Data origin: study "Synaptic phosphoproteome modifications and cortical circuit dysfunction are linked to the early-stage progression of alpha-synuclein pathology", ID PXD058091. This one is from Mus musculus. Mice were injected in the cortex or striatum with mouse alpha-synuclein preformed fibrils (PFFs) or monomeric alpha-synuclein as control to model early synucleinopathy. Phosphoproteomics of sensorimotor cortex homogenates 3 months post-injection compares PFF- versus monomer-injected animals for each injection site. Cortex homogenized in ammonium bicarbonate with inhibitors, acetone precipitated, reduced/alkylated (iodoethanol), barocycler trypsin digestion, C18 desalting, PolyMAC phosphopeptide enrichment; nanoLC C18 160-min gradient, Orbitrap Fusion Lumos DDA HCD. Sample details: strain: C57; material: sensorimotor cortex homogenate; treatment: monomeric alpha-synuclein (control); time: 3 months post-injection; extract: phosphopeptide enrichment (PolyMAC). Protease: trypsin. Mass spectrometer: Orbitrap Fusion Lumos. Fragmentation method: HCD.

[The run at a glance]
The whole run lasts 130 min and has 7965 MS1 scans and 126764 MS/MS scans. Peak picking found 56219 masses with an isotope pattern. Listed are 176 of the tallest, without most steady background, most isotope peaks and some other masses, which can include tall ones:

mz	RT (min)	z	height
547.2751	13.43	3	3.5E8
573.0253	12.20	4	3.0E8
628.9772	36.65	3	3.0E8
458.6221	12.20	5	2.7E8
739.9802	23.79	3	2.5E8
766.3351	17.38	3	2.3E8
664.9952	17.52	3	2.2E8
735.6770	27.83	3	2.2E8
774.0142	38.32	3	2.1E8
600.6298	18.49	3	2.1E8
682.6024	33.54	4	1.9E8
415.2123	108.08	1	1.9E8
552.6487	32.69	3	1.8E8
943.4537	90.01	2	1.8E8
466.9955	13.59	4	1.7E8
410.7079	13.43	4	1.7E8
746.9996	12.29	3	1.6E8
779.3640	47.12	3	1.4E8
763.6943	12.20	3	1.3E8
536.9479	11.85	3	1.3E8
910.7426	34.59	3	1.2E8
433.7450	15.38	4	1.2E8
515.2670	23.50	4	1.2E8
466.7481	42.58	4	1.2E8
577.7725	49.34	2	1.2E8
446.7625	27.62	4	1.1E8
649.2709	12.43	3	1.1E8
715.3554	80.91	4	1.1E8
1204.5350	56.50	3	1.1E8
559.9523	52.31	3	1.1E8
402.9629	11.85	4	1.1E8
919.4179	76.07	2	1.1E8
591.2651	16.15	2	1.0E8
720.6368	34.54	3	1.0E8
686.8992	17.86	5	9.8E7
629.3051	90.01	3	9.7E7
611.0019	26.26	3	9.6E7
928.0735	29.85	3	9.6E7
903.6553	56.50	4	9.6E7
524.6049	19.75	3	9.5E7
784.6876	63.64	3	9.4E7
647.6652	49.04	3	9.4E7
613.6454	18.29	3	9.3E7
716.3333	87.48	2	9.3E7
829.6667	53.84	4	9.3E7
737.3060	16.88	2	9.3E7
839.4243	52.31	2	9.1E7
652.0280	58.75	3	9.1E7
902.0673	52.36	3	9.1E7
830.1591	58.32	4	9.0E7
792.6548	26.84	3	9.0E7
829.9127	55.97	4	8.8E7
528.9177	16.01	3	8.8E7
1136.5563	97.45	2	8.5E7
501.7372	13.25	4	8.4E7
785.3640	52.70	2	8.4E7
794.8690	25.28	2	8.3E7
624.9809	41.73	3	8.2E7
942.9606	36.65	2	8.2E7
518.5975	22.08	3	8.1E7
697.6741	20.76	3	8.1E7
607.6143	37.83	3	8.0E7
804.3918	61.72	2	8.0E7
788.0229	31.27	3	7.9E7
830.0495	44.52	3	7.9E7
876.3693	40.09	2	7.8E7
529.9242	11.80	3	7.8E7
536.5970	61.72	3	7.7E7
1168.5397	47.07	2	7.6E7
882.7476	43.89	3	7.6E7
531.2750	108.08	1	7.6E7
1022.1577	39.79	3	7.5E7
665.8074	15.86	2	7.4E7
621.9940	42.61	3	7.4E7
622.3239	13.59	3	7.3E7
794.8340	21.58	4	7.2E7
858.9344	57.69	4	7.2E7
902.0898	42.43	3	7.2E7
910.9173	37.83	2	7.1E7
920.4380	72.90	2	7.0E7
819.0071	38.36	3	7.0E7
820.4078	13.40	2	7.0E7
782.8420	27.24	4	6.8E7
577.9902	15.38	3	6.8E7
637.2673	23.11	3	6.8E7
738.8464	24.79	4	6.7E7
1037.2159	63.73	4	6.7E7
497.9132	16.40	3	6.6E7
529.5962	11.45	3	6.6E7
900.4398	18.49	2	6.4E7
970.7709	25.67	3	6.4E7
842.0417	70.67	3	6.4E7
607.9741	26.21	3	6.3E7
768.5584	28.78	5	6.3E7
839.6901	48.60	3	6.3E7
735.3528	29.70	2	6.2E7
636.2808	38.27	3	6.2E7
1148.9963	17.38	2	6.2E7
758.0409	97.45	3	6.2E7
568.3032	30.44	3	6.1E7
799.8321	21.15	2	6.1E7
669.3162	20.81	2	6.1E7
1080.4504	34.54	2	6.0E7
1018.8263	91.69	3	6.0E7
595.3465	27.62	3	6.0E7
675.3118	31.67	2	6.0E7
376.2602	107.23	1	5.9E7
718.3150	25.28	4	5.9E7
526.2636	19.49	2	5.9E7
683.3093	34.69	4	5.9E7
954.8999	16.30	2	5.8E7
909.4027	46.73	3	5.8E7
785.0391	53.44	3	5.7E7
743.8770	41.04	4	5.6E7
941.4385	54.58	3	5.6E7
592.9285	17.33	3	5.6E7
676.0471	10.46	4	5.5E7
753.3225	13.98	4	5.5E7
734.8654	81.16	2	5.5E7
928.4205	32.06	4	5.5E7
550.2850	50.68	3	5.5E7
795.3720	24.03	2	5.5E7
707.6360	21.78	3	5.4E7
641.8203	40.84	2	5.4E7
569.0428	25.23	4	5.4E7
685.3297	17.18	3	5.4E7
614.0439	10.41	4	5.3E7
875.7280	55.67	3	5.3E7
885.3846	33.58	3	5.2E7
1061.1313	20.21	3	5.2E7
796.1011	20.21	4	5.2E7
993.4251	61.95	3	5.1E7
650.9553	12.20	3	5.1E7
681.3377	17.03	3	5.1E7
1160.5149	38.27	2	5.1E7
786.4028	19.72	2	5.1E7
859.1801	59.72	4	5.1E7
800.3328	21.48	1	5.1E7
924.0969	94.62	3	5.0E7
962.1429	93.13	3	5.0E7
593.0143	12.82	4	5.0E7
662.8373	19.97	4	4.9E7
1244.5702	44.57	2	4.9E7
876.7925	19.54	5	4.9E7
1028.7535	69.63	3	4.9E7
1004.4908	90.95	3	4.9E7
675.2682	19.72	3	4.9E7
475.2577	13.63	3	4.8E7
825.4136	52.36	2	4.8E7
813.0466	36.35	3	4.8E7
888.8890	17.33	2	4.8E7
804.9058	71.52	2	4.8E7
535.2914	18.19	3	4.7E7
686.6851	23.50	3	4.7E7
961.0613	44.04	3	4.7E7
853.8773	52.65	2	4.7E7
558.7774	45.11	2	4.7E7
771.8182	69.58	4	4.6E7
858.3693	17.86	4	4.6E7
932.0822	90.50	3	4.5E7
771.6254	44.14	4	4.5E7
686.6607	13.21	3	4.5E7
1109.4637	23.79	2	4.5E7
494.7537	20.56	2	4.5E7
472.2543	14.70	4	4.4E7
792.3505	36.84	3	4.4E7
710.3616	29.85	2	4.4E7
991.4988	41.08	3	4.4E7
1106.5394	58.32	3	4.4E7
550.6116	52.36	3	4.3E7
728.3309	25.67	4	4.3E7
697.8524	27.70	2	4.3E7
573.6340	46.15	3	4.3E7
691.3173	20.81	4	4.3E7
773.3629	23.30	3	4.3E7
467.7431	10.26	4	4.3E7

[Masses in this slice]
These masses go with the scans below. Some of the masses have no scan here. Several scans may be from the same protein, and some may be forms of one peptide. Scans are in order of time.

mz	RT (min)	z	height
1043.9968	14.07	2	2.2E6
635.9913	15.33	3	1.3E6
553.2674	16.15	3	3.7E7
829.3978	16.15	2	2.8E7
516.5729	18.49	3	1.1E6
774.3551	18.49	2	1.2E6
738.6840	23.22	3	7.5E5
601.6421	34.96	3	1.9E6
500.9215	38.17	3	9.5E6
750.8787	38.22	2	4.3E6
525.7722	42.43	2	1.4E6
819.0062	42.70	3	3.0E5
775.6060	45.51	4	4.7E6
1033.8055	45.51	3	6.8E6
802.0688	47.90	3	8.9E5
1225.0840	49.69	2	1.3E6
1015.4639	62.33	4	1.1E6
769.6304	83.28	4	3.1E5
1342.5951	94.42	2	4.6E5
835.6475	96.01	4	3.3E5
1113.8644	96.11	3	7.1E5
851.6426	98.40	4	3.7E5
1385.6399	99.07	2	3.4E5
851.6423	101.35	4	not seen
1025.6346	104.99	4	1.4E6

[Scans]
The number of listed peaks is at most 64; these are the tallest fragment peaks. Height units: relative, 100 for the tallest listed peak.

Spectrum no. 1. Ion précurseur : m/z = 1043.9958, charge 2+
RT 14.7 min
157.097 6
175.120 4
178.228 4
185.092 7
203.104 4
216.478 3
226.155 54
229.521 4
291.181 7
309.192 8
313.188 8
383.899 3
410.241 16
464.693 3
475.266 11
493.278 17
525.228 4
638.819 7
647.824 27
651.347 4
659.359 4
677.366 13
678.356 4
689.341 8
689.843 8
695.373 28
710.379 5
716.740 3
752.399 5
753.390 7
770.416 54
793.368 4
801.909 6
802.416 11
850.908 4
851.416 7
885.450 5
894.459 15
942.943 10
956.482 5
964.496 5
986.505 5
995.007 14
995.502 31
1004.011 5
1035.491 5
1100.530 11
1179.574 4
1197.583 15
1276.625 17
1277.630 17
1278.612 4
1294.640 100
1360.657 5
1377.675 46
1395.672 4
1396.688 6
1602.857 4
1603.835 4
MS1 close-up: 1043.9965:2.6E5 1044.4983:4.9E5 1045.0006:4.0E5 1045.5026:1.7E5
Ions assigned: 175.120 y1+; 185.092 b2-H2O+; 203.104 b2+; 226.155 int(PK); 313.188 int(SPK); 410.241 int(PSPK); 525.228 int(PPGSGE); 638.819 y13-H2O++; 647.824 y13++; 689.341 y14-H3PO4++; 689.843 y14-H3PO4++ isotope; 695.373 b7-H3PO4+; 752.399 y7-H2O+; 753.390 y7-NH3+; 770.416 y7+; 793.368 y15-H2O++; 801.909 y16-H3PO4++; 802.416 y16-H3PO4++ isotope; 850.908 y16++; 851.416 y16++ isotope; 942.943 y18++; 956.482 y9+; 995.007 precursor-H3PO4++; 995.502 precursor-H3PO4++ isotope; 1035.491 precursor-NH3++; 1100.530 y11+; 1179.574 y12-H2O+; 1197.583 y12+; 1276.625 y13-H2O+; 1277.630 y13-NH3+; 1294.640 y13+; 1377.675 y14-H3PO4+
Interpretation: TTPSPKT[Phospho]PPGSGEPPKSGER, 0.90

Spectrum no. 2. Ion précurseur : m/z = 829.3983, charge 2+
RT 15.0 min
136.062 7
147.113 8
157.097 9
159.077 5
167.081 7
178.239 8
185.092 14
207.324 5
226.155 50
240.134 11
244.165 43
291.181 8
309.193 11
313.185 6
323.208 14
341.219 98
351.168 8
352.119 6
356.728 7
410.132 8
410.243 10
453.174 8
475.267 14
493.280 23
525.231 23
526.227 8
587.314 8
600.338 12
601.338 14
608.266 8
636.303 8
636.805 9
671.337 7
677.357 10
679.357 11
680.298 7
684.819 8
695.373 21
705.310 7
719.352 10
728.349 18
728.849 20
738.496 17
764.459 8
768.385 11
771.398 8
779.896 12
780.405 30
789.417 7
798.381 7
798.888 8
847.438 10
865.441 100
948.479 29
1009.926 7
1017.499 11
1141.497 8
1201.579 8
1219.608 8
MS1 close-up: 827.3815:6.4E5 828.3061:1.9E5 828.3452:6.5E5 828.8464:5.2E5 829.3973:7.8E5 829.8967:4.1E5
Against scan 1, this peptide measures about 429.19 Da lighter. Shifted by that mass, divided by the ion's charge: scan 1's y7+ to 341.219 (y3+ here), y11+ to 671.337 (y7+ here), y12+ to 768.385 (y8+ here), y13+ to 865.441 (y9+ here), y16++ to 636.303 (y12++ here).
Ions assigned: 147.113 y1+; 185.092 b2-H2O+; 226.155 y2-H2O+; 244.165 y2+; 313.185 int(SPK); 323.208 y3-H2O+; 341.219 y3+; 410.243 int(PSPK); 525.231 int(PPGSGE); 587.314 y12-H3PO4++; 636.303 y12++; 636.805 y12++ isotope; 671.337 y7+; 679.357 y14-H3PO4++; 695.373 b7-H3PO4+; 728.349 y14++; 728.849 y14++ isotope; 768.385 y8+; 780.405 precursor-H3PO4++; 847.438 y9-H2O+; 865.441 y9+; 948.479 y10-H3PO4+
Interpretation: TTPSPKT[Phospho]PPGSGEPPK, 0.99

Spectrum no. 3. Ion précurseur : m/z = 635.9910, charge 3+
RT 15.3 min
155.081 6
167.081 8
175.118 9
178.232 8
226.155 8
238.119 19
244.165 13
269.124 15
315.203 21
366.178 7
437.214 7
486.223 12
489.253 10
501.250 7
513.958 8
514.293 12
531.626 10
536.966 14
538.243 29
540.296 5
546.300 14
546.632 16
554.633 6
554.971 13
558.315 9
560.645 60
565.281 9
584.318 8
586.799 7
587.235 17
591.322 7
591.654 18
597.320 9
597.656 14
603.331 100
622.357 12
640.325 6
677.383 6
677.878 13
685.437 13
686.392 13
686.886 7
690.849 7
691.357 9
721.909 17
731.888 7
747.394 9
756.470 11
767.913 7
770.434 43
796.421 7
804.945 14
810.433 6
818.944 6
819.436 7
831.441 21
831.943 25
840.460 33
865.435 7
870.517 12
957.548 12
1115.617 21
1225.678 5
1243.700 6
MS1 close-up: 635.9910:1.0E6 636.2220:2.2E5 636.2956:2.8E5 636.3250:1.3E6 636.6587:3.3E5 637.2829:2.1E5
Ions assigned: 269.124 b4-H3PO4+; 315.203 y3+; 366.178 b5-H3PO4+; 437.214 b6-H3PO4+; 558.315 y11++; 603.331 precursor-H3PO4+++; 622.357 y12++; 677.383 y13-H2O++; 677.878 y13-NH3++; 685.437 y6+; 686.392 y13++; 690.849 b15-H3PO4++; 721.909 y14++; 747.394 b16-H3PO4++; 756.470 y7+; 770.434 y15++; 804.945 y16-H3PO4++; 831.441 b18-H3PO4++; 831.943 b18-H3PO4++ isotope; 840.460 y17-H3PO4++; 870.517 y8+; 957.548 y9+; 1115.617 y11+; 1243.700 y12+
Interpretation: GAAS[Phospho]PAQKGTSNATRIPAK, 0.98

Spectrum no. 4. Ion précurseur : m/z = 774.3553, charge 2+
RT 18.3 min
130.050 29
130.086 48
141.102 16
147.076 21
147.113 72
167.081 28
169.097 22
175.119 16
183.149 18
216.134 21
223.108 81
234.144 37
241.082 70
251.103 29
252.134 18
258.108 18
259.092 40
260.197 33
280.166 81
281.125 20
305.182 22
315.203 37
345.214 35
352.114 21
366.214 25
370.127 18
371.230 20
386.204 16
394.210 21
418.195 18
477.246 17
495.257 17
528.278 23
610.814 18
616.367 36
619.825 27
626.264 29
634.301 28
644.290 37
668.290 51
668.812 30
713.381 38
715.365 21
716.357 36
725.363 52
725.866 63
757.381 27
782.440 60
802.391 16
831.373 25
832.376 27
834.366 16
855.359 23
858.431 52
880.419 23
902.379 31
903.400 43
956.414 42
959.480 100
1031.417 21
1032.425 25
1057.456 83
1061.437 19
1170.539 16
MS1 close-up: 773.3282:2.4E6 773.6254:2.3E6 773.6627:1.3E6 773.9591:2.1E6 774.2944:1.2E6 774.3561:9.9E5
Ions assigned: 130.086 y1-NH3+; 147.113 y1+; 216.134 y2-H2O+; 223.108 a2+; 234.144 y2+; 251.103 b2+; 305.182 y3+; 418.195 int(SSKD); 616.367 y6+; 668.290 b6+; 725.363 precursor-H3PO4++; 725.866 precursor-H3PO4++ isotope; 782.440 y8-H3PO4+; 834.366 b8-H3PO4+; 880.419 y8+
Interpretation: SYSSKDPS[Phospho]PTLASK, 0.90

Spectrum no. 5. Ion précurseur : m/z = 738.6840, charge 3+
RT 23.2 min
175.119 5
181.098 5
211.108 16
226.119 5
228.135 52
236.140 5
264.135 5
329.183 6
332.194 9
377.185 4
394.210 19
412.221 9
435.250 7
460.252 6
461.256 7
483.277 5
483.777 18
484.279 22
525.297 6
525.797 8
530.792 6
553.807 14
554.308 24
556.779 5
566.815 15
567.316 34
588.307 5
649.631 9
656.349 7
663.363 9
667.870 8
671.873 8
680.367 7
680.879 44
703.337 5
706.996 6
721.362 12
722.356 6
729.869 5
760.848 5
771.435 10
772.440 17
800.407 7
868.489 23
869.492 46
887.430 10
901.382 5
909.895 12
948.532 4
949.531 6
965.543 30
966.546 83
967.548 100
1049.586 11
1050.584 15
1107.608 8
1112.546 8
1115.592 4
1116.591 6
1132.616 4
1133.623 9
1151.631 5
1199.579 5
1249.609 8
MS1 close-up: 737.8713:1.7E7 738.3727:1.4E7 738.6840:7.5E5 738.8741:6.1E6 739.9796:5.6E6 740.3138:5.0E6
Ions assigned: 175.119 y1+; 556.779 y10++; 656.349 y5+; 721.362 b7-H3PO4+; 800.407 y7+; 887.430 y8+; 1112.546 y10+; 1199.579 y11+
Interpretation: LS[Phospho]PQGQQPVSPQSGSPQQQR, 0.75; LSPQGQQPVS[Phospho]PQSGSPQQQR, 0.15
These differ only in where the modification sits.

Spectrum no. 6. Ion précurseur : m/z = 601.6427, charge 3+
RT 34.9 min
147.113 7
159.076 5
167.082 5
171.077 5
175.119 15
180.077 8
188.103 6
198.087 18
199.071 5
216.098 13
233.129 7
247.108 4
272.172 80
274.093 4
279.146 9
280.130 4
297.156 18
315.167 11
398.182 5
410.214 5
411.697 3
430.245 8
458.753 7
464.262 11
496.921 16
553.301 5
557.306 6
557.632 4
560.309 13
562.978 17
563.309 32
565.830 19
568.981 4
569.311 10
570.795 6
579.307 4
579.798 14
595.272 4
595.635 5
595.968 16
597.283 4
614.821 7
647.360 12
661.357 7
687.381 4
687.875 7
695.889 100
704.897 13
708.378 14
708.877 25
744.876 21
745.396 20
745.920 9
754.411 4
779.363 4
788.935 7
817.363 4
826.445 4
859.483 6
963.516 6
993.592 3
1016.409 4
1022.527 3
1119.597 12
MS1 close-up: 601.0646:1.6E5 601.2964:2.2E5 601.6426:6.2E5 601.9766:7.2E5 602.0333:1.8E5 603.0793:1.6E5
Ions assigned: 175.119 y1+; 188.103 a2+; 198.087 b2-H2O+; 199.071 b2-NH3+; 216.098 b2+; 272.172 y2+; 297.156 b3-H2O+; 315.167 b3+; 398.182 int(PYH); 411.697 b7-H2O++; 496.921 y12+++; 565.830 y10-H3PO4++; 568.981 precursor-H3PO4+++; 595.272 y4+; 595.635 precursor-H2O+++; 595.968 precursor-NH3+++; 597.283 int(PYHQA); 614.821 y10++; 647.360 y11-H3PO4++; 695.889 y12-H3PO4++; 744.876 y12++; 788.935 y14-H3PO4++; 963.516 y8+; 993.592 y9-H3PO4+
Interpretation: QSVPYHQAALLRS[Phospho]PR, 0.99

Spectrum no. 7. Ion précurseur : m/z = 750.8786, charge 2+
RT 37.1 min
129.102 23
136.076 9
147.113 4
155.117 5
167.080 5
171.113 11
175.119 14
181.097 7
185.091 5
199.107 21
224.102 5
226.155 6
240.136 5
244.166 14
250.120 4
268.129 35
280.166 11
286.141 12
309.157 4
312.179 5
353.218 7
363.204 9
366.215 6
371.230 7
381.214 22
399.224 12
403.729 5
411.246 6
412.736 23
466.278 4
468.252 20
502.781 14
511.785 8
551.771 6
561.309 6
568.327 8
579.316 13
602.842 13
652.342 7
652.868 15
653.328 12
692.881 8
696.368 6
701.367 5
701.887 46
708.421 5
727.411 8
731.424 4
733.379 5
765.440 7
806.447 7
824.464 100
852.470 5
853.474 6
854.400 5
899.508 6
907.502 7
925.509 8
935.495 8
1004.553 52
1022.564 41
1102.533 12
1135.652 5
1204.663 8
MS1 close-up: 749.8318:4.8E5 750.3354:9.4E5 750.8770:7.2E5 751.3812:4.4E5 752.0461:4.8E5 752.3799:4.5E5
Ions assigned: 129.102 y1-H2O+; 147.113 y1+; 167.080 int(PS-H2O); 171.113 a2+; 181.097 b2-H2O+; 185.091 int(PS); 199.107 b2+; 226.155 y2-H2O+; 244.166 y2+; 268.129 b3-H2O+; 286.141 b3+; 371.230 a4+; 381.214 b4-H2O+; 399.224 b4+; 403.729 y7-H2O++; 412.736 y7++; 502.781 y9-H3PO4++; 551.771 y9++; 579.316 b6-H3PO4+; 602.842 y11-H3PO4++; 701.887 precursor-H3PO4++; 727.411 y6+; 806.447 y7-H2O+; 824.464 y7+; 907.502 y8-H3PO4+; 1004.553 y9-H3PO4+; 1102.533 y9+; 1204.663 y11-H3PO4+
Interpretation: TPSLPT[Phospho]PPTREPK, 0.85; TPS[Phospho]LPTPPTREPK, 0.15
These differ only in where the modification sits.

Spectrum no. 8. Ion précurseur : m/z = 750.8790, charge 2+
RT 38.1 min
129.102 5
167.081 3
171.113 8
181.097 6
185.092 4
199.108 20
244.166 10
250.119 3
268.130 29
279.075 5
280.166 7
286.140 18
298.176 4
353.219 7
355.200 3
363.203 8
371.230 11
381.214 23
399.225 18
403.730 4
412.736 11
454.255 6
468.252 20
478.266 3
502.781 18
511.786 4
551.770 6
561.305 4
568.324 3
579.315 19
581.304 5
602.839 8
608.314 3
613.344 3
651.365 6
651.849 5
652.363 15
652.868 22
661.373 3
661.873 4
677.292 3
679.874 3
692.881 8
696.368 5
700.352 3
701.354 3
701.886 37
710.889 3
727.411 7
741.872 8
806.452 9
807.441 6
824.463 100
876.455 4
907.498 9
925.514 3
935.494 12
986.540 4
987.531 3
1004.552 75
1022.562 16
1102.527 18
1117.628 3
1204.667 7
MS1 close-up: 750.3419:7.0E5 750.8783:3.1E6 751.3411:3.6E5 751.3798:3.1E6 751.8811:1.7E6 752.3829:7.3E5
Same precursor as scan 7. Recurring here: that scan's b3+, b4+, y2+, y6+, y7+, y7++, y9+ and y9++.
Ions assigned: 129.102 y1-H2O+; 167.081 int(PS-H2O); 171.113 a2+; 181.097 b2-H2O+; 185.092 int(PS); 199.108 b2+; 244.166 y2+; 268.130 b3-H2O+; 279.075 int(PT[Phospho]); 280.166 int(PSL-H2O); 286.140 b3+; 298.176 int(PSL); 355.200 y3-H2O+; 371.230 a4+; 381.214 b4-H2O+; 399.225 b4+; 403.730 y7-H2O++; 412.736 y7++; 454.255 y8-H3PO4++; 478.266 b5-H2O+; 502.781 y9-H3PO4++; 551.770 y9++; 579.315 b6-H3PO4+; 581.304 int(PPTRE); 602.839 y11-H3PO4++; 608.314 y10++; 651.365 y12-H3PO4++; 677.292 b6+; 700.352 y12++; 701.886 precursor-H3PO4++; 727.411 y6+; 741.872 precursor-H2O++; 806.452 y7-H2O+; 807.441 y7-NH3+; 824.463 y7+; 907.498 y8-H3PO4+; 1004.552 y9-H3PO4+; 1102.527 y9+; 1117.628 y10-H3PO4+; 1204.667 y11-H3PO4+
Interpretation: TPSLPT[Phospho]PPTREPK, 0.99

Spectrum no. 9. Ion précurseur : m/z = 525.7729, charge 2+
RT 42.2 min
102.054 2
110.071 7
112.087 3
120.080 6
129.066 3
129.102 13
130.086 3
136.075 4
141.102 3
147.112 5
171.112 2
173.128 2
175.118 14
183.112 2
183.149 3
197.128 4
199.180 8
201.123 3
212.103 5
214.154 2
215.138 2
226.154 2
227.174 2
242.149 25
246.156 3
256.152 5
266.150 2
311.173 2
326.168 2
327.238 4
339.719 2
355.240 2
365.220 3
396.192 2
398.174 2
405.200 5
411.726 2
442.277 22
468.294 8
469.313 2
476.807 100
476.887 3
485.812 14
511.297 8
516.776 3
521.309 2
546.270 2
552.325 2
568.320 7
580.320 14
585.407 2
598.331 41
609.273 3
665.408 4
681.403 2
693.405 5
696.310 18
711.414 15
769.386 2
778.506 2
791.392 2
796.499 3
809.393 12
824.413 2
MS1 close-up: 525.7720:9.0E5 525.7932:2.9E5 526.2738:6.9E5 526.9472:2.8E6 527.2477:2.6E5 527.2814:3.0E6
Ions assigned: 112.087 imm(R-NH3); 129.066 b2+; 175.118 y1+; 214.154 a3+; 242.149 b3+; 246.156 y2+; 256.152 y5-H3PO4++; 396.192 y7-H2O++; 405.200 y7++; 442.277 y4+; 598.331 y6-H3PO4+; 609.273 b6+; 696.310 y6+; 711.414 y7-H3PO4+; 791.392 y7-H2O+; 809.393 y7+
Interpretation: AGLLSS[Phospho]PVAR, 0.99

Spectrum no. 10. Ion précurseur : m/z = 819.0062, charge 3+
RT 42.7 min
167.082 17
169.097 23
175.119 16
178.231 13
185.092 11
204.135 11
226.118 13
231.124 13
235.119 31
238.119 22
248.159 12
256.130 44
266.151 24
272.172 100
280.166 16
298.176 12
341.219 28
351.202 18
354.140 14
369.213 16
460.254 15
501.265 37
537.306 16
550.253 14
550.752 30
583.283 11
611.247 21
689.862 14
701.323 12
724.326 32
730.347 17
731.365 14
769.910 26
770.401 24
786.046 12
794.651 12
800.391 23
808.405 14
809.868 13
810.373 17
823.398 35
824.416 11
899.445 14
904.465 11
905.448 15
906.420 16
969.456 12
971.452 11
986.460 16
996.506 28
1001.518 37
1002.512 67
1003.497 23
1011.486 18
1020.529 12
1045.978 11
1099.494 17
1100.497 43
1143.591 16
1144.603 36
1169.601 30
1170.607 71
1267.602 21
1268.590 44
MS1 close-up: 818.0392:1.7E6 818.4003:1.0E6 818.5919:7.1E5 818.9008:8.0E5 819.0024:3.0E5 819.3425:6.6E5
Ions assigned: 175.119 y1+; 272.172 y2+; 354.140 b3+; 460.254 y4+; 611.247 b6+; 701.323 y7-H3PO4+; 724.326 b7+; 730.347 b13-H3PO4++; 800.391 y8-H3PO4+; 823.398 b8+; 899.445 y9-H3PO4+; 996.506 y10-H3PO4+
Interpretation: TDHGAEIVY[Phospho]KS[Phospho]PVVS[Phospho]GDTSPR, 0.75

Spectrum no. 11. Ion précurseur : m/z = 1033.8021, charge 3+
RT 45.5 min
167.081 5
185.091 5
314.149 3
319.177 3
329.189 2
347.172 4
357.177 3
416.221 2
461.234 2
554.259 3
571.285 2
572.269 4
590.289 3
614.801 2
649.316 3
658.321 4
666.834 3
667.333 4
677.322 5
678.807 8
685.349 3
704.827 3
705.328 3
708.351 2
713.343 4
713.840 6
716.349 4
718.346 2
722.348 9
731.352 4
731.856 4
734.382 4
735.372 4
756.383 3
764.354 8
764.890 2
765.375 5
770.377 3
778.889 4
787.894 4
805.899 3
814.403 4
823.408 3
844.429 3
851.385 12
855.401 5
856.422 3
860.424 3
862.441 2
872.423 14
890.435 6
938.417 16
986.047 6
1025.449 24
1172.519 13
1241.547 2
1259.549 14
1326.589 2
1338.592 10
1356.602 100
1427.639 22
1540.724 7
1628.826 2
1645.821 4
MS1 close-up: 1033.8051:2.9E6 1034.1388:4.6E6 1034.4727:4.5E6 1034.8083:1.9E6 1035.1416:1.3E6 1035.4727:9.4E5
Ions assigned: 167.081 int(SP-H2O); 185.091 int(SP); 329.189 y3+; 357.177 int(PTAS); 416.221 y4+; 572.269 int(PTASSQ); 590.289 y6+; 677.322 y7+; 678.807 y14++; 731.352 b14-H3PO4++; 731.856 b14-H3PO4++ isotope; 734.382 int(PKEELH); 764.354 y8+; 787.894 b15-H3PO4++; 823.408 b16-H3PO4++; 851.385 y9+; 890.435 b8-H3PO4+; 938.417 y10+; 1025.449 y11+; 1172.519 y12+; 1241.547 y13-H2O+; 1259.549 y13+; 1338.592 y14-H2O+; 1356.602 y14+; 1427.639 y15+; 1540.724 y16+; 1645.821 b16-H3PO4+
Interpretation: S[Phospho]SPKEELHPTASSQLAPSFSSSSSSSSGPR, 0.45; SS[Phospho]PKEELHPTASSQLAPSFSSSSSSSSGPR, 0.40; SSPKEELHPTASS[Phospho]QLAPSFSSSSSSSSGPR, 0.05; SSPKEELHPTAS[Phospho]SQLAPSFSSSSSSSSGPR, 0.05
These differ only in where the modification sits.

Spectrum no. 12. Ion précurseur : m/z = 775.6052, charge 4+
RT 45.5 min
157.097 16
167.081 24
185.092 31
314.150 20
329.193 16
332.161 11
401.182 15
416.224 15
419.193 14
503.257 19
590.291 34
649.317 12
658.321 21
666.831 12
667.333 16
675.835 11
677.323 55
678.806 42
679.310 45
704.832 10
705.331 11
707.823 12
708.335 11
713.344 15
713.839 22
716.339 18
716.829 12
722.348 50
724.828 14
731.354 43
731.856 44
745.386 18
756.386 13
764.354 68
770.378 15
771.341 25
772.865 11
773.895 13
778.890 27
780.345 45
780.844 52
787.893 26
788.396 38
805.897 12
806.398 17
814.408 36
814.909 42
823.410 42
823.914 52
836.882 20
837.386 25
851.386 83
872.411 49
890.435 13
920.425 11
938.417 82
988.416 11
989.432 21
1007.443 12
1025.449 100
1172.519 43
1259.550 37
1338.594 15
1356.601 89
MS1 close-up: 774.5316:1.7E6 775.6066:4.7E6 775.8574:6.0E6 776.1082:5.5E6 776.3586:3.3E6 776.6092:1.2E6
Ions assigned: 157.097 int(PS-CO); 167.081 int(PS-H2O); 185.092 int(PS); 314.150 int(PSF-H2O); 329.193 y3+; 332.161 int(PSF); 416.224 y4+; 419.193 int(PSFS); 503.257 y5+; 590.291 y6+; 677.323 y7+; 678.806 y14++; 679.310 y14++ isotope; 731.354 b14-H3PO4++; 731.856 b14-H3PO4++ isotope; 764.354 y8+; 771.341 precursor-NH3++++; 780.345 b14++; 780.844 b14++ isotope; 787.893 b15-H3PO4++; 788.396 b15-H3PO4++ isotope; 823.410 b16-H3PO4++; 823.914 b16-H3PO4++ isotope; 836.882 b15++; 837.386 b15++ isotope; 851.386 y9+; 890.435 b8-H3PO4+; 938.417 y10+; 988.416 b8+; 1007.443 y11-H2O+; 1025.449 y11+; 1172.519 y12+; 1259.550 y13+; 1338.594 y14-H2O+; 1356.601 y14+
Interpretation: SS[Phospho]PKEELHPTASSQLAPSFSSSSSSSSGPR, 0.80; S[Phospho]SPKEELHPTASSQLAPSFSSSSSSSSGPR, 0.15
These differ only in where the modification sits.

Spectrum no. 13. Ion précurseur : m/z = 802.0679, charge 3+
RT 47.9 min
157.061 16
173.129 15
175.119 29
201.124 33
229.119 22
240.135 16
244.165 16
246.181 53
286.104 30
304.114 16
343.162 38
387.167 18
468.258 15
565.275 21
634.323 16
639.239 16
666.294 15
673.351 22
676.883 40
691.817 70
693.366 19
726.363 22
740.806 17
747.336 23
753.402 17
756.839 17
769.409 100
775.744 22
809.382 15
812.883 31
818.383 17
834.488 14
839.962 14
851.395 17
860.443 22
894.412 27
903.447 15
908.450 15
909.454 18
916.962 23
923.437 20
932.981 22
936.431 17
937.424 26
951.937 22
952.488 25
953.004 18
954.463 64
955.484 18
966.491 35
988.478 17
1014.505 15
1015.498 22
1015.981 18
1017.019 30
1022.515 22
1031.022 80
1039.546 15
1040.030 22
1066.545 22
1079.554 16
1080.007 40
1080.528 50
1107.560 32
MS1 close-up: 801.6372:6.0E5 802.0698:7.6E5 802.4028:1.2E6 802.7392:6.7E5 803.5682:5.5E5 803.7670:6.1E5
Ions assigned: 201.124 a2+; 229.119 b2+; 246.181 y2+; 343.162 b3+; 676.883 y12++; 769.409 precursor-H3PO4+++; 839.962 y15-H3PO4++; 923.437 b16++; 954.463 b9-H3PO4+; 966.491 b18-H3PO4++; 1015.498 b18++; 1022.515 y18-H2O++; 1031.022 b19-H3PO4++; 1039.546 y19-H3PO4++; 1079.554 y19-H2O++; 1080.007 b19++
Interpretation: LDNVGETRS[Phospho]PQDRSPILAEVK, 0.80; LDNVGET[Phospho]RSPQDRSPILAEVK, 0.05
These differ only in where the modification sits.

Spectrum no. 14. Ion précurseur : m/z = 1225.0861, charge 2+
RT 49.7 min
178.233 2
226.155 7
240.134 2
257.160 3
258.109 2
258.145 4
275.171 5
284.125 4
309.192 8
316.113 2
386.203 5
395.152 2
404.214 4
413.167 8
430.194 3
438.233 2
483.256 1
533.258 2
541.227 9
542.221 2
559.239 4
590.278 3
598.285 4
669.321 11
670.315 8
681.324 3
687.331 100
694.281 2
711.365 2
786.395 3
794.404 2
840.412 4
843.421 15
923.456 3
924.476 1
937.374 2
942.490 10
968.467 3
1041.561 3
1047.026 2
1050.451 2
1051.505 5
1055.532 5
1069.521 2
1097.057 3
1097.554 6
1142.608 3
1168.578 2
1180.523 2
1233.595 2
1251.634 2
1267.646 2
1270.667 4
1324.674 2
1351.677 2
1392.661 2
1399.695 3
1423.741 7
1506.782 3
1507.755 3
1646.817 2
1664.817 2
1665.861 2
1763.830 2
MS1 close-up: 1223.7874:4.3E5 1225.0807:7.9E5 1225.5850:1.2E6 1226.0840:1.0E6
Ions assigned: 226.155 int(PK); 257.160 y2-H2O+; 258.109 int(EQ); 258.145 y2-NH3+; 275.171 y2+; 284.125 int(PGE); 316.113 int(GEE); 386.203 y3-H2O+; 404.214 y3+; 413.167 int(PGEE); 483.256 int(PKEQ); 533.258 y4+; 541.227 int(PGEEQ); 590.278 y5+; 598.285 int(PKEQD); 669.321 y6-H2O+; 687.331 y6+; 694.281 b6+; 711.365 int(PKEQDL); 786.395 y7+; 843.421 y8+; 924.476 y9-H2O+; 937.374 b8+; 942.490 y9+; 1041.561 y10+; 1047.026 y20-NH3++; 1050.451 b9+; 1055.532 y20++; 1097.057 y21-H3PO4++; 1097.554 y21-H3PO4++ isotope; 1142.608 y11+; 1270.667 y13+; 1399.695 y14+
Interpretation: AST[Phospho]PKEQDLEGATVVGVPGEEQK, 0.95

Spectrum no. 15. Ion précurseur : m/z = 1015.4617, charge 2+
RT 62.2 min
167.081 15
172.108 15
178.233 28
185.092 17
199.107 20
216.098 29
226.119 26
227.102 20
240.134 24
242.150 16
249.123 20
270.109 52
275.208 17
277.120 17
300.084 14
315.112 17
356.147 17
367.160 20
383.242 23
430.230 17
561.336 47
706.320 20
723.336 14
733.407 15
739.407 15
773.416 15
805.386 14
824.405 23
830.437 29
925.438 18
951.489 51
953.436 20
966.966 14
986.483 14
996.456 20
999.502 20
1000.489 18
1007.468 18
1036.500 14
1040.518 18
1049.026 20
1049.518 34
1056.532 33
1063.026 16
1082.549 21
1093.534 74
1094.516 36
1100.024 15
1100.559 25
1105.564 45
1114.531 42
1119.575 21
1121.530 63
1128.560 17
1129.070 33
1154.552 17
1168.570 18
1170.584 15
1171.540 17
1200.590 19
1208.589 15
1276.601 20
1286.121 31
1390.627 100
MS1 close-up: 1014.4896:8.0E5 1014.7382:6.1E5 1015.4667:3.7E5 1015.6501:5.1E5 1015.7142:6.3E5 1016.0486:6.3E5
Ions assigned: -
Interpretation: not identified

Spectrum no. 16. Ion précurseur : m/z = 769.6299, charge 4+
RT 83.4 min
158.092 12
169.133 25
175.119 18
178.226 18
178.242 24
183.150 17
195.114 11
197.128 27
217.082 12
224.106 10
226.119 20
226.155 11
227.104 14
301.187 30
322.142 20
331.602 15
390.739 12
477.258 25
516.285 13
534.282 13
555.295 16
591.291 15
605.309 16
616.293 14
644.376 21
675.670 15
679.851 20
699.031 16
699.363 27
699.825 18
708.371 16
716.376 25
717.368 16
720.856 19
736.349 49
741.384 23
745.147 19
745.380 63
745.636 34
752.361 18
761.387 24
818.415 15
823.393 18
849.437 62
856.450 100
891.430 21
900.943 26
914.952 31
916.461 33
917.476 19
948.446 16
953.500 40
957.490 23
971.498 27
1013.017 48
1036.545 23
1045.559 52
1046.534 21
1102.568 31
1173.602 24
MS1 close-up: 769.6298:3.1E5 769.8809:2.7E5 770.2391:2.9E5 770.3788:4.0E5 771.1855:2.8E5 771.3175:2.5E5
Ions assigned: 158.092 a2+; 175.119 y1+; 477.258 y8++; 644.376 y5+; 699.825 b11++; 741.384 y6-H2O+; 856.450 y7+; 914.952 b15++; 917.476 y15++; 953.500 y8+; 971.498 b16++; 1013.017 b17-H3PO4++; 1036.545 y9-H3PO4+
Interpretation: NAENFDRFFTRHPPVLT[Phospho]PPDQEVIR, 0.90

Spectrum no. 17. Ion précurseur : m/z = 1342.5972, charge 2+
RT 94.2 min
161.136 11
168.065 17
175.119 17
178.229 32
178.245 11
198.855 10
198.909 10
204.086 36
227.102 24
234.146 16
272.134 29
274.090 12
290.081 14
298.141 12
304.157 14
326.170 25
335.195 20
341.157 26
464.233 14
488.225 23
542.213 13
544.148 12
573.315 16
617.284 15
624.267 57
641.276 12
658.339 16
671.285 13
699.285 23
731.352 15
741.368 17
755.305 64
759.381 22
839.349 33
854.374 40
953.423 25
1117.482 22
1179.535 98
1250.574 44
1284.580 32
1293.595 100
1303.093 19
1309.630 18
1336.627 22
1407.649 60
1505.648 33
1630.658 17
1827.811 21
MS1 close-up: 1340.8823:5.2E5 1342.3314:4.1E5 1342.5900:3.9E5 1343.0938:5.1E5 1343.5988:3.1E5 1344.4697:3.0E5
Ions assigned: 227.102 int(PE); 234.146 y2+; 272.134 b2+; 290.081 int(C[Carbamidomethyl]E); 298.141 int(APE); 326.170 int(PEV); 335.195 y3+; 341.157 b3-H3PO4+; 464.233 y4+; 488.225 b4-H3PO4+; 617.284 y11-NH3++; 624.267 y5+; 658.339 b6-H3PO4+; 699.285 b5+; 755.305 y6+; 759.381 b7-H3PO4+; 839.349 b7-H2O+; 854.374 y7+; 1117.482 b9+; 1179.535 y10+; 1250.574 y11+; 1293.595 precursor-H3PO4++; 1336.627 b11-H3PO4+; 1407.649 b12-H3PO4+; 1505.648 b12+; 1827.811 y15+
Interpretation: RDS[Phospho]FIGTPYWMAPEVVMC[Carbamidomethyl]ETSK, 0.90

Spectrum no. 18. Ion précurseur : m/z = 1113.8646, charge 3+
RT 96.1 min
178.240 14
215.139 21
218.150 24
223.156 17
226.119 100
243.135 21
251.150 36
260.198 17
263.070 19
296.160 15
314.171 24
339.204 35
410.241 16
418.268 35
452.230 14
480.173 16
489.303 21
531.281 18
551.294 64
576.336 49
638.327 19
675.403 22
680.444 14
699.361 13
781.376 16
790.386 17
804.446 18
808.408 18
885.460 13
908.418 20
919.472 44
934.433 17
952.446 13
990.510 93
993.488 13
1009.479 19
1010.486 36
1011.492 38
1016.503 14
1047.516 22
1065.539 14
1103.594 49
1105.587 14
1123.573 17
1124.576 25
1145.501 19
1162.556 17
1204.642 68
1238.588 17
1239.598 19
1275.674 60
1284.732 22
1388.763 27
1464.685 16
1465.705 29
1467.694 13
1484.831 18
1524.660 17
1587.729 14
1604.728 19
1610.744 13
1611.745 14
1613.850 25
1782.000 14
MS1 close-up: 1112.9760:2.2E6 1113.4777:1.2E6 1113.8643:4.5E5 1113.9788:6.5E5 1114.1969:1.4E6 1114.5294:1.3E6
Ions assigned: 215.139 int(TL); 218.150 y2+; 223.156 a2+; 226.119 int(PQ); 251.150 b2+; 263.070 int(DM[Oxidation]); 339.204 int(PQL); 410.241 int(PQLA); 418.268 y4+; 452.230 b4+; 489.303 y5+; 551.294 b5+; 576.336 y6+; 638.327 b6+; 675.403 y7+; 804.446 y8+; 919.472 y9+; 952.446 b10-H3PO4+; 990.510 y10+; 1065.539 b11-H3PO4+; 1103.594 y11+; 1145.501 b11-H2O+; 1204.642 y12+; 1275.674 y13+; 1388.763 y14+
Interpretation: HLSNVSS[Phospho]TGSIDM[Oxidation]VDSPQLATLADEVSASLAK, 0.45; HLSNVSST[Phospho]GSIDM[Oxidation]VDSPQLATLADEVSASLAK, 0.20; HLSNVSSTGS[Phospho]IDM[Oxidation]VDSPQLATLADEVSASLAK, 0.15; HLSNVSSTGSIDM[Oxidation]VDS[Phospho]PQLATLADEVSASLAK, 0.10
These differ only in where the modification sits.

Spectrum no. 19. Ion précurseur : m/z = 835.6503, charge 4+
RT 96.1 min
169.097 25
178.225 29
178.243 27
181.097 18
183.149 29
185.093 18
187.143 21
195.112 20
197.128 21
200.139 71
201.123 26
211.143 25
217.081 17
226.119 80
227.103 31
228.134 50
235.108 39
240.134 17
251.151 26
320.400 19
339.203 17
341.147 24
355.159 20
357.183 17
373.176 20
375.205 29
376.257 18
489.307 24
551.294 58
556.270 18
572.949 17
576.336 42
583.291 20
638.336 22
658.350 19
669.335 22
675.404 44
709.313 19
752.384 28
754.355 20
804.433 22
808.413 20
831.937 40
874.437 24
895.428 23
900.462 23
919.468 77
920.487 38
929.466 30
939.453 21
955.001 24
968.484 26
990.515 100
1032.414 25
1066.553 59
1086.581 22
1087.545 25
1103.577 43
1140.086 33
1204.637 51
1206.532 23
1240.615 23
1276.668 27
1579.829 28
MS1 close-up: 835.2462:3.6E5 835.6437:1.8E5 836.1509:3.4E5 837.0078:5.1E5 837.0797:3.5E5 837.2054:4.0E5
Ions assigned: 200.139 y2-H2O+; 201.123 y2-NH3+; 251.151 b2+; 339.203 int(PQL); 489.307 y5+; 551.294 b5+; 576.336 y6+; 638.336 b6+; 675.404 y7+; 804.433 y8+; 919.468 y9+; 990.515 y10+; 1032.414 b10-H2O+; 1086.581 y11-NH3+; 1103.577 y11+; 1204.637 y12+
Interpretation: HLSNVSS[Phospho]TGSIDM[Oxidation]VDSPQLATLADEVSASLAK, 0.40; HLSNVSST[Phospho]GSIDM[Oxidation]VDSPQLATLADEVSASLAK, 0.20; HLSNVS[Phospho]STGSIDM[Oxidation]VDSPQLATLADEVSASLAK, 0.15; HLSNVSSTGS[Phospho]IDM[Oxidation]VDSPQLATLADEVSASLAK, 0.10
These differ only in where the modification sits.

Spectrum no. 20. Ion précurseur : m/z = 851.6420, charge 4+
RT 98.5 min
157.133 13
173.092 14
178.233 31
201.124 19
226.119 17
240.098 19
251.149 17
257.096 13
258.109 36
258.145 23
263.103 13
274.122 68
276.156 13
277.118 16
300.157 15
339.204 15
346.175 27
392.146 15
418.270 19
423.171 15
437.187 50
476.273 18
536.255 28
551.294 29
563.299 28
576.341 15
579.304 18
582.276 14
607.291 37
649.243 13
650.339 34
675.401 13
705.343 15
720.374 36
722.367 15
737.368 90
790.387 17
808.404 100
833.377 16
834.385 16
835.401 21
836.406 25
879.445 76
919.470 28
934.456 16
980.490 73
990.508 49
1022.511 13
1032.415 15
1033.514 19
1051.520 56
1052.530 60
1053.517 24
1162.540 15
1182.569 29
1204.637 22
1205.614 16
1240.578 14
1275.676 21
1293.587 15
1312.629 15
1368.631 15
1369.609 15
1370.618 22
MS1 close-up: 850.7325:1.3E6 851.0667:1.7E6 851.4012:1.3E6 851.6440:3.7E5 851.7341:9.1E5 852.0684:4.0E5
Ions assigned: 201.124 y2-NH3+; 251.149 b2+; 258.145 int(GSI); 300.157 int(LAD); 339.204 int(PQL); 418.270 y4+; 551.294 b5+; 576.341 y6+; 675.401 y7+; 919.470 y9+; 990.508 y10+; 1032.415 b10-H2O+; 1204.637 y12+; 1240.578 y24-H2O++; 1275.676 y13+
Interpretation: HLSNVS[Phospho]STGSIDMVDS[Phospho]PQLATLADEVSASLAK, 0.20; HLSNVSS[Phospho]TGSIDMVDS[Phospho]PQLATLADEVSASLAK, 0.20; HLSNVS[Phospho]STGS[Phospho]IDMVDSPQLATLADEVSASLAK, 0.10; HLSNVSSTGS[Phospho]IDMVDS[Phospho]PQLATLADEVSASLAK, 0.10
These differ only in where the modification sits.
Further peaks fit a co-eluting peptide: LC[Carbamidomethyl]YVALDFEQEMATAASSSSLEK/3 at m/z 850.73, with 274.122 b2+; 276.156 y2+; 437.187 b3+; 476.273 y4+; 536.255 b4+; 563.299 y5+; 607.291 b5+; 720.374 b6+; 737.368 y7+; 808.404 y8+; 835.401 b7+; 879.445 y9+; 980.490 y10+; 1051.520 y11+; 1182.569 y12+

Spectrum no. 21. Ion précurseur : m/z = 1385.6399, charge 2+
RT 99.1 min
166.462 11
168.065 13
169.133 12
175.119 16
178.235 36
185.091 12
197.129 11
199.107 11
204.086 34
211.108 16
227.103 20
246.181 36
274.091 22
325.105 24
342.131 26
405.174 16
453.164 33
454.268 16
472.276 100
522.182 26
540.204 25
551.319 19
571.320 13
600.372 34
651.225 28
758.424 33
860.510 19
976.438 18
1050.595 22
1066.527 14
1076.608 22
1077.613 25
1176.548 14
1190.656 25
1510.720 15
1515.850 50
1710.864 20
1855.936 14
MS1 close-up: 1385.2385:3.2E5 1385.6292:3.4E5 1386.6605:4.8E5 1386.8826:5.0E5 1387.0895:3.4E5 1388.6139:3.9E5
Ions assigned: 211.108 b2-NH3+; 246.181 y2+; 454.268 y4-H2O+; 472.276 y4+; 600.372 y5+; 860.510 y7+; 1076.608 y9+; 1077.613 y9+ isotope; 1190.656 y10+
Interpretation: NIDQSEFEGFS[Phospho]FVNSEFLKPEVK, 0.45; NIDQS[Phospho]EFEGFSFVNSEFLKPEVK, 0.40
These differ only in where the modification sits.

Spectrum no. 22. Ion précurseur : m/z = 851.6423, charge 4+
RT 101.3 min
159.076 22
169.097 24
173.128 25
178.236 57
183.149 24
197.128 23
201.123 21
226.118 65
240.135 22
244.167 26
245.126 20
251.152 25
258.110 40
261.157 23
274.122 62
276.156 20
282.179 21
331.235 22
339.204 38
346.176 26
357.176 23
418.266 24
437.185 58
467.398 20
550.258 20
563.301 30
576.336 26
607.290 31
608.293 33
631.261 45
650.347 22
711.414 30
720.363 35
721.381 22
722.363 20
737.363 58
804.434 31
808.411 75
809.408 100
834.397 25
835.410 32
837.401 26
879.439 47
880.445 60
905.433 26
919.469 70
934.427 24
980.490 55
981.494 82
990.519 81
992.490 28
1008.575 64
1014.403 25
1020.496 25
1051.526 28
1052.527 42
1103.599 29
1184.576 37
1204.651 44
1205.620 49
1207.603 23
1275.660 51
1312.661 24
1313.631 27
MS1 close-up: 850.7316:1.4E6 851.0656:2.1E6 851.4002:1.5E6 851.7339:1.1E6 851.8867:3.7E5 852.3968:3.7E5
Ions assigned: 201.123 y2-NH3+; 251.152 b2+; 331.235 y3+; 339.204 int(PQL); 418.266 y4+; 576.336 y6+; 631.261 b5+; 804.434 y8+; 808.411 b8-H3PO4+; 919.469 y9+; 990.519 y10+; 1103.599 y11+; 1204.651 y12+; 1275.660 y13+
Interpretation: HLS[Phospho]NVSSTGSIDMVDS[Phospho]PQLATLADEVSASLAK, 0.25; HLS[Phospho]NVSSTGS[Phospho]IDMVDSPQLATLADEVSASLAK, 0.20; HLS[Phospho]NVS[Phospho]STGSIDMVDSPQLATLADEVSASLAK, 0.10; HLS[Phospho]NVSS[Phospho]TGSIDMVDSPQLATLADEVSASLAK, 0.10
These differ only in where the modification sits.
Further peaks fit a co-eluting peptide: LC[Carbamidomethyl]YVALDFEQEMATAASSSSLEK/3 at m/z 850.73, with 274.122 b2+; 276.156 y2+; 437.185 b3+; 563.301 y5+; 607.290 b5+; 879.439 y9+; 980.490 y10+; 1051.526 y11+

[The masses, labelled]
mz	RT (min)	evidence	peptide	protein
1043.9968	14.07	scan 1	TTPSPKT[Phospho]PPGSGEPPKSGER	Mapt
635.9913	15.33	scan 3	GAAS[Phospho]PAQKGTSNATRIPAK	Mapt
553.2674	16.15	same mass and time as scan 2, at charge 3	TTPSPKT[Phospho]PPGSGEPPK	Mapt
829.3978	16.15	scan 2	TTPSPKT[Phospho]PPGSGEPPK	Mapt
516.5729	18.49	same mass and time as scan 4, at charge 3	SYSSKDPS[Phospho]PTLASK	Sipa1l1
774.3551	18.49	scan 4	SYSSKDPS[Phospho]PTLASK	Sipa1l1
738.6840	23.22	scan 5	LS[Phospho]PQGQQPVSPQSGSPQQQR (site uncertain)	Syn3
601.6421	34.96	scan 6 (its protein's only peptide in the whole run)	QSVPYHQAALLRS[Phospho]PR	Jph4 (rests on one peptide)
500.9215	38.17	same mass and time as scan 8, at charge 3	TPSLPT[Phospho]PPTREPK	Mapt
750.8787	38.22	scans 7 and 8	TPSLPT[Phospho]PPTREPK	Mapt
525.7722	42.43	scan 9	AGLLSS[Phospho]PVAR	Cacna1g
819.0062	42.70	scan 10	TDHGAEIVY[Phospho]KS[Phospho]PVVS[Phospho]GDTSPR (uncertain)	Mapt, if the peptide is right
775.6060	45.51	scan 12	SS[Phospho]PKEELHPTASSQLAPSFSSSSSSSSGPR (site uncertain)	Sipa1l1
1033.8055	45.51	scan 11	S[Phospho]SPKEELHPTASSQLAPSFSSSSSSSSGPR (site uncertain)	Sipa1l1
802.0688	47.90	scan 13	LDNVGETRS[Phospho]PQDRSPILAEVK (site uncertain)	Kcnh1
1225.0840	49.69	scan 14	AST[Phospho]PKEQDLEGATVVGVPGEEQK	Mapt
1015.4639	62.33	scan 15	unknown	-
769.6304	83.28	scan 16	NAENFDRFFTRHPPVLT[Phospho]PPDQEVIR	Prkcb
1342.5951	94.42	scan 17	RDS[Phospho]FIGTPYWMAPEVVMC[Carbamidomethyl]ETSK	Slk
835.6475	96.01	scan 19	HLSNVSS[Phospho]TGSIDM[Oxidation]VDSPQLATLADEVSASLAK (site uncertain)	Mapt
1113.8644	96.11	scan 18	HLSNVSS[Phospho]TGSIDM[Oxidation]VDSPQLATLADEVSASLAK (site uncertain)	Mapt
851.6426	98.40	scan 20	HLSNVS[Phospho]STGSIDMVDS[Phospho]PQLATLADEVSASLAK (only a guess)	Mapt, if the peptide is right
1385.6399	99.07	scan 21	NIDQSEFEGFS[Phospho]FVNSEFLKPEVK (site uncertain)	Prkcb
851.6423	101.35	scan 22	HLS[Phospho]NVSSTGSIDMVDS[Phospho]PQLATLADEVSASLAK (only a guess)	Mapt, if the peptide is right
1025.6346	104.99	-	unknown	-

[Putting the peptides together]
- Scans 1, 2, 3, 7, 8, 14, 18 and 19: 6 peptides of Microtubule-associated protein tau (Mapt, P10637). These scans cover residues 287-309, 448-486, 504-516 and 699-730 of its 733 residues. Scans 10, 20 and 22 may belong here too.
- Scans 4, 11 and 12: 2 peptides of Signal-induced proliferation-associated 1-like protein 1 (Sipa1l1, Q8C0T5). These scans cover residues 1421-1450 and 1705-1718 of its 1782 residues.
- Scans 16 and 21: 2 peptides of Isoform Beta-II of Protein kinase C beta type (Prkcb, P68404-2). These scans cover residues 625-672 of its 673 residues.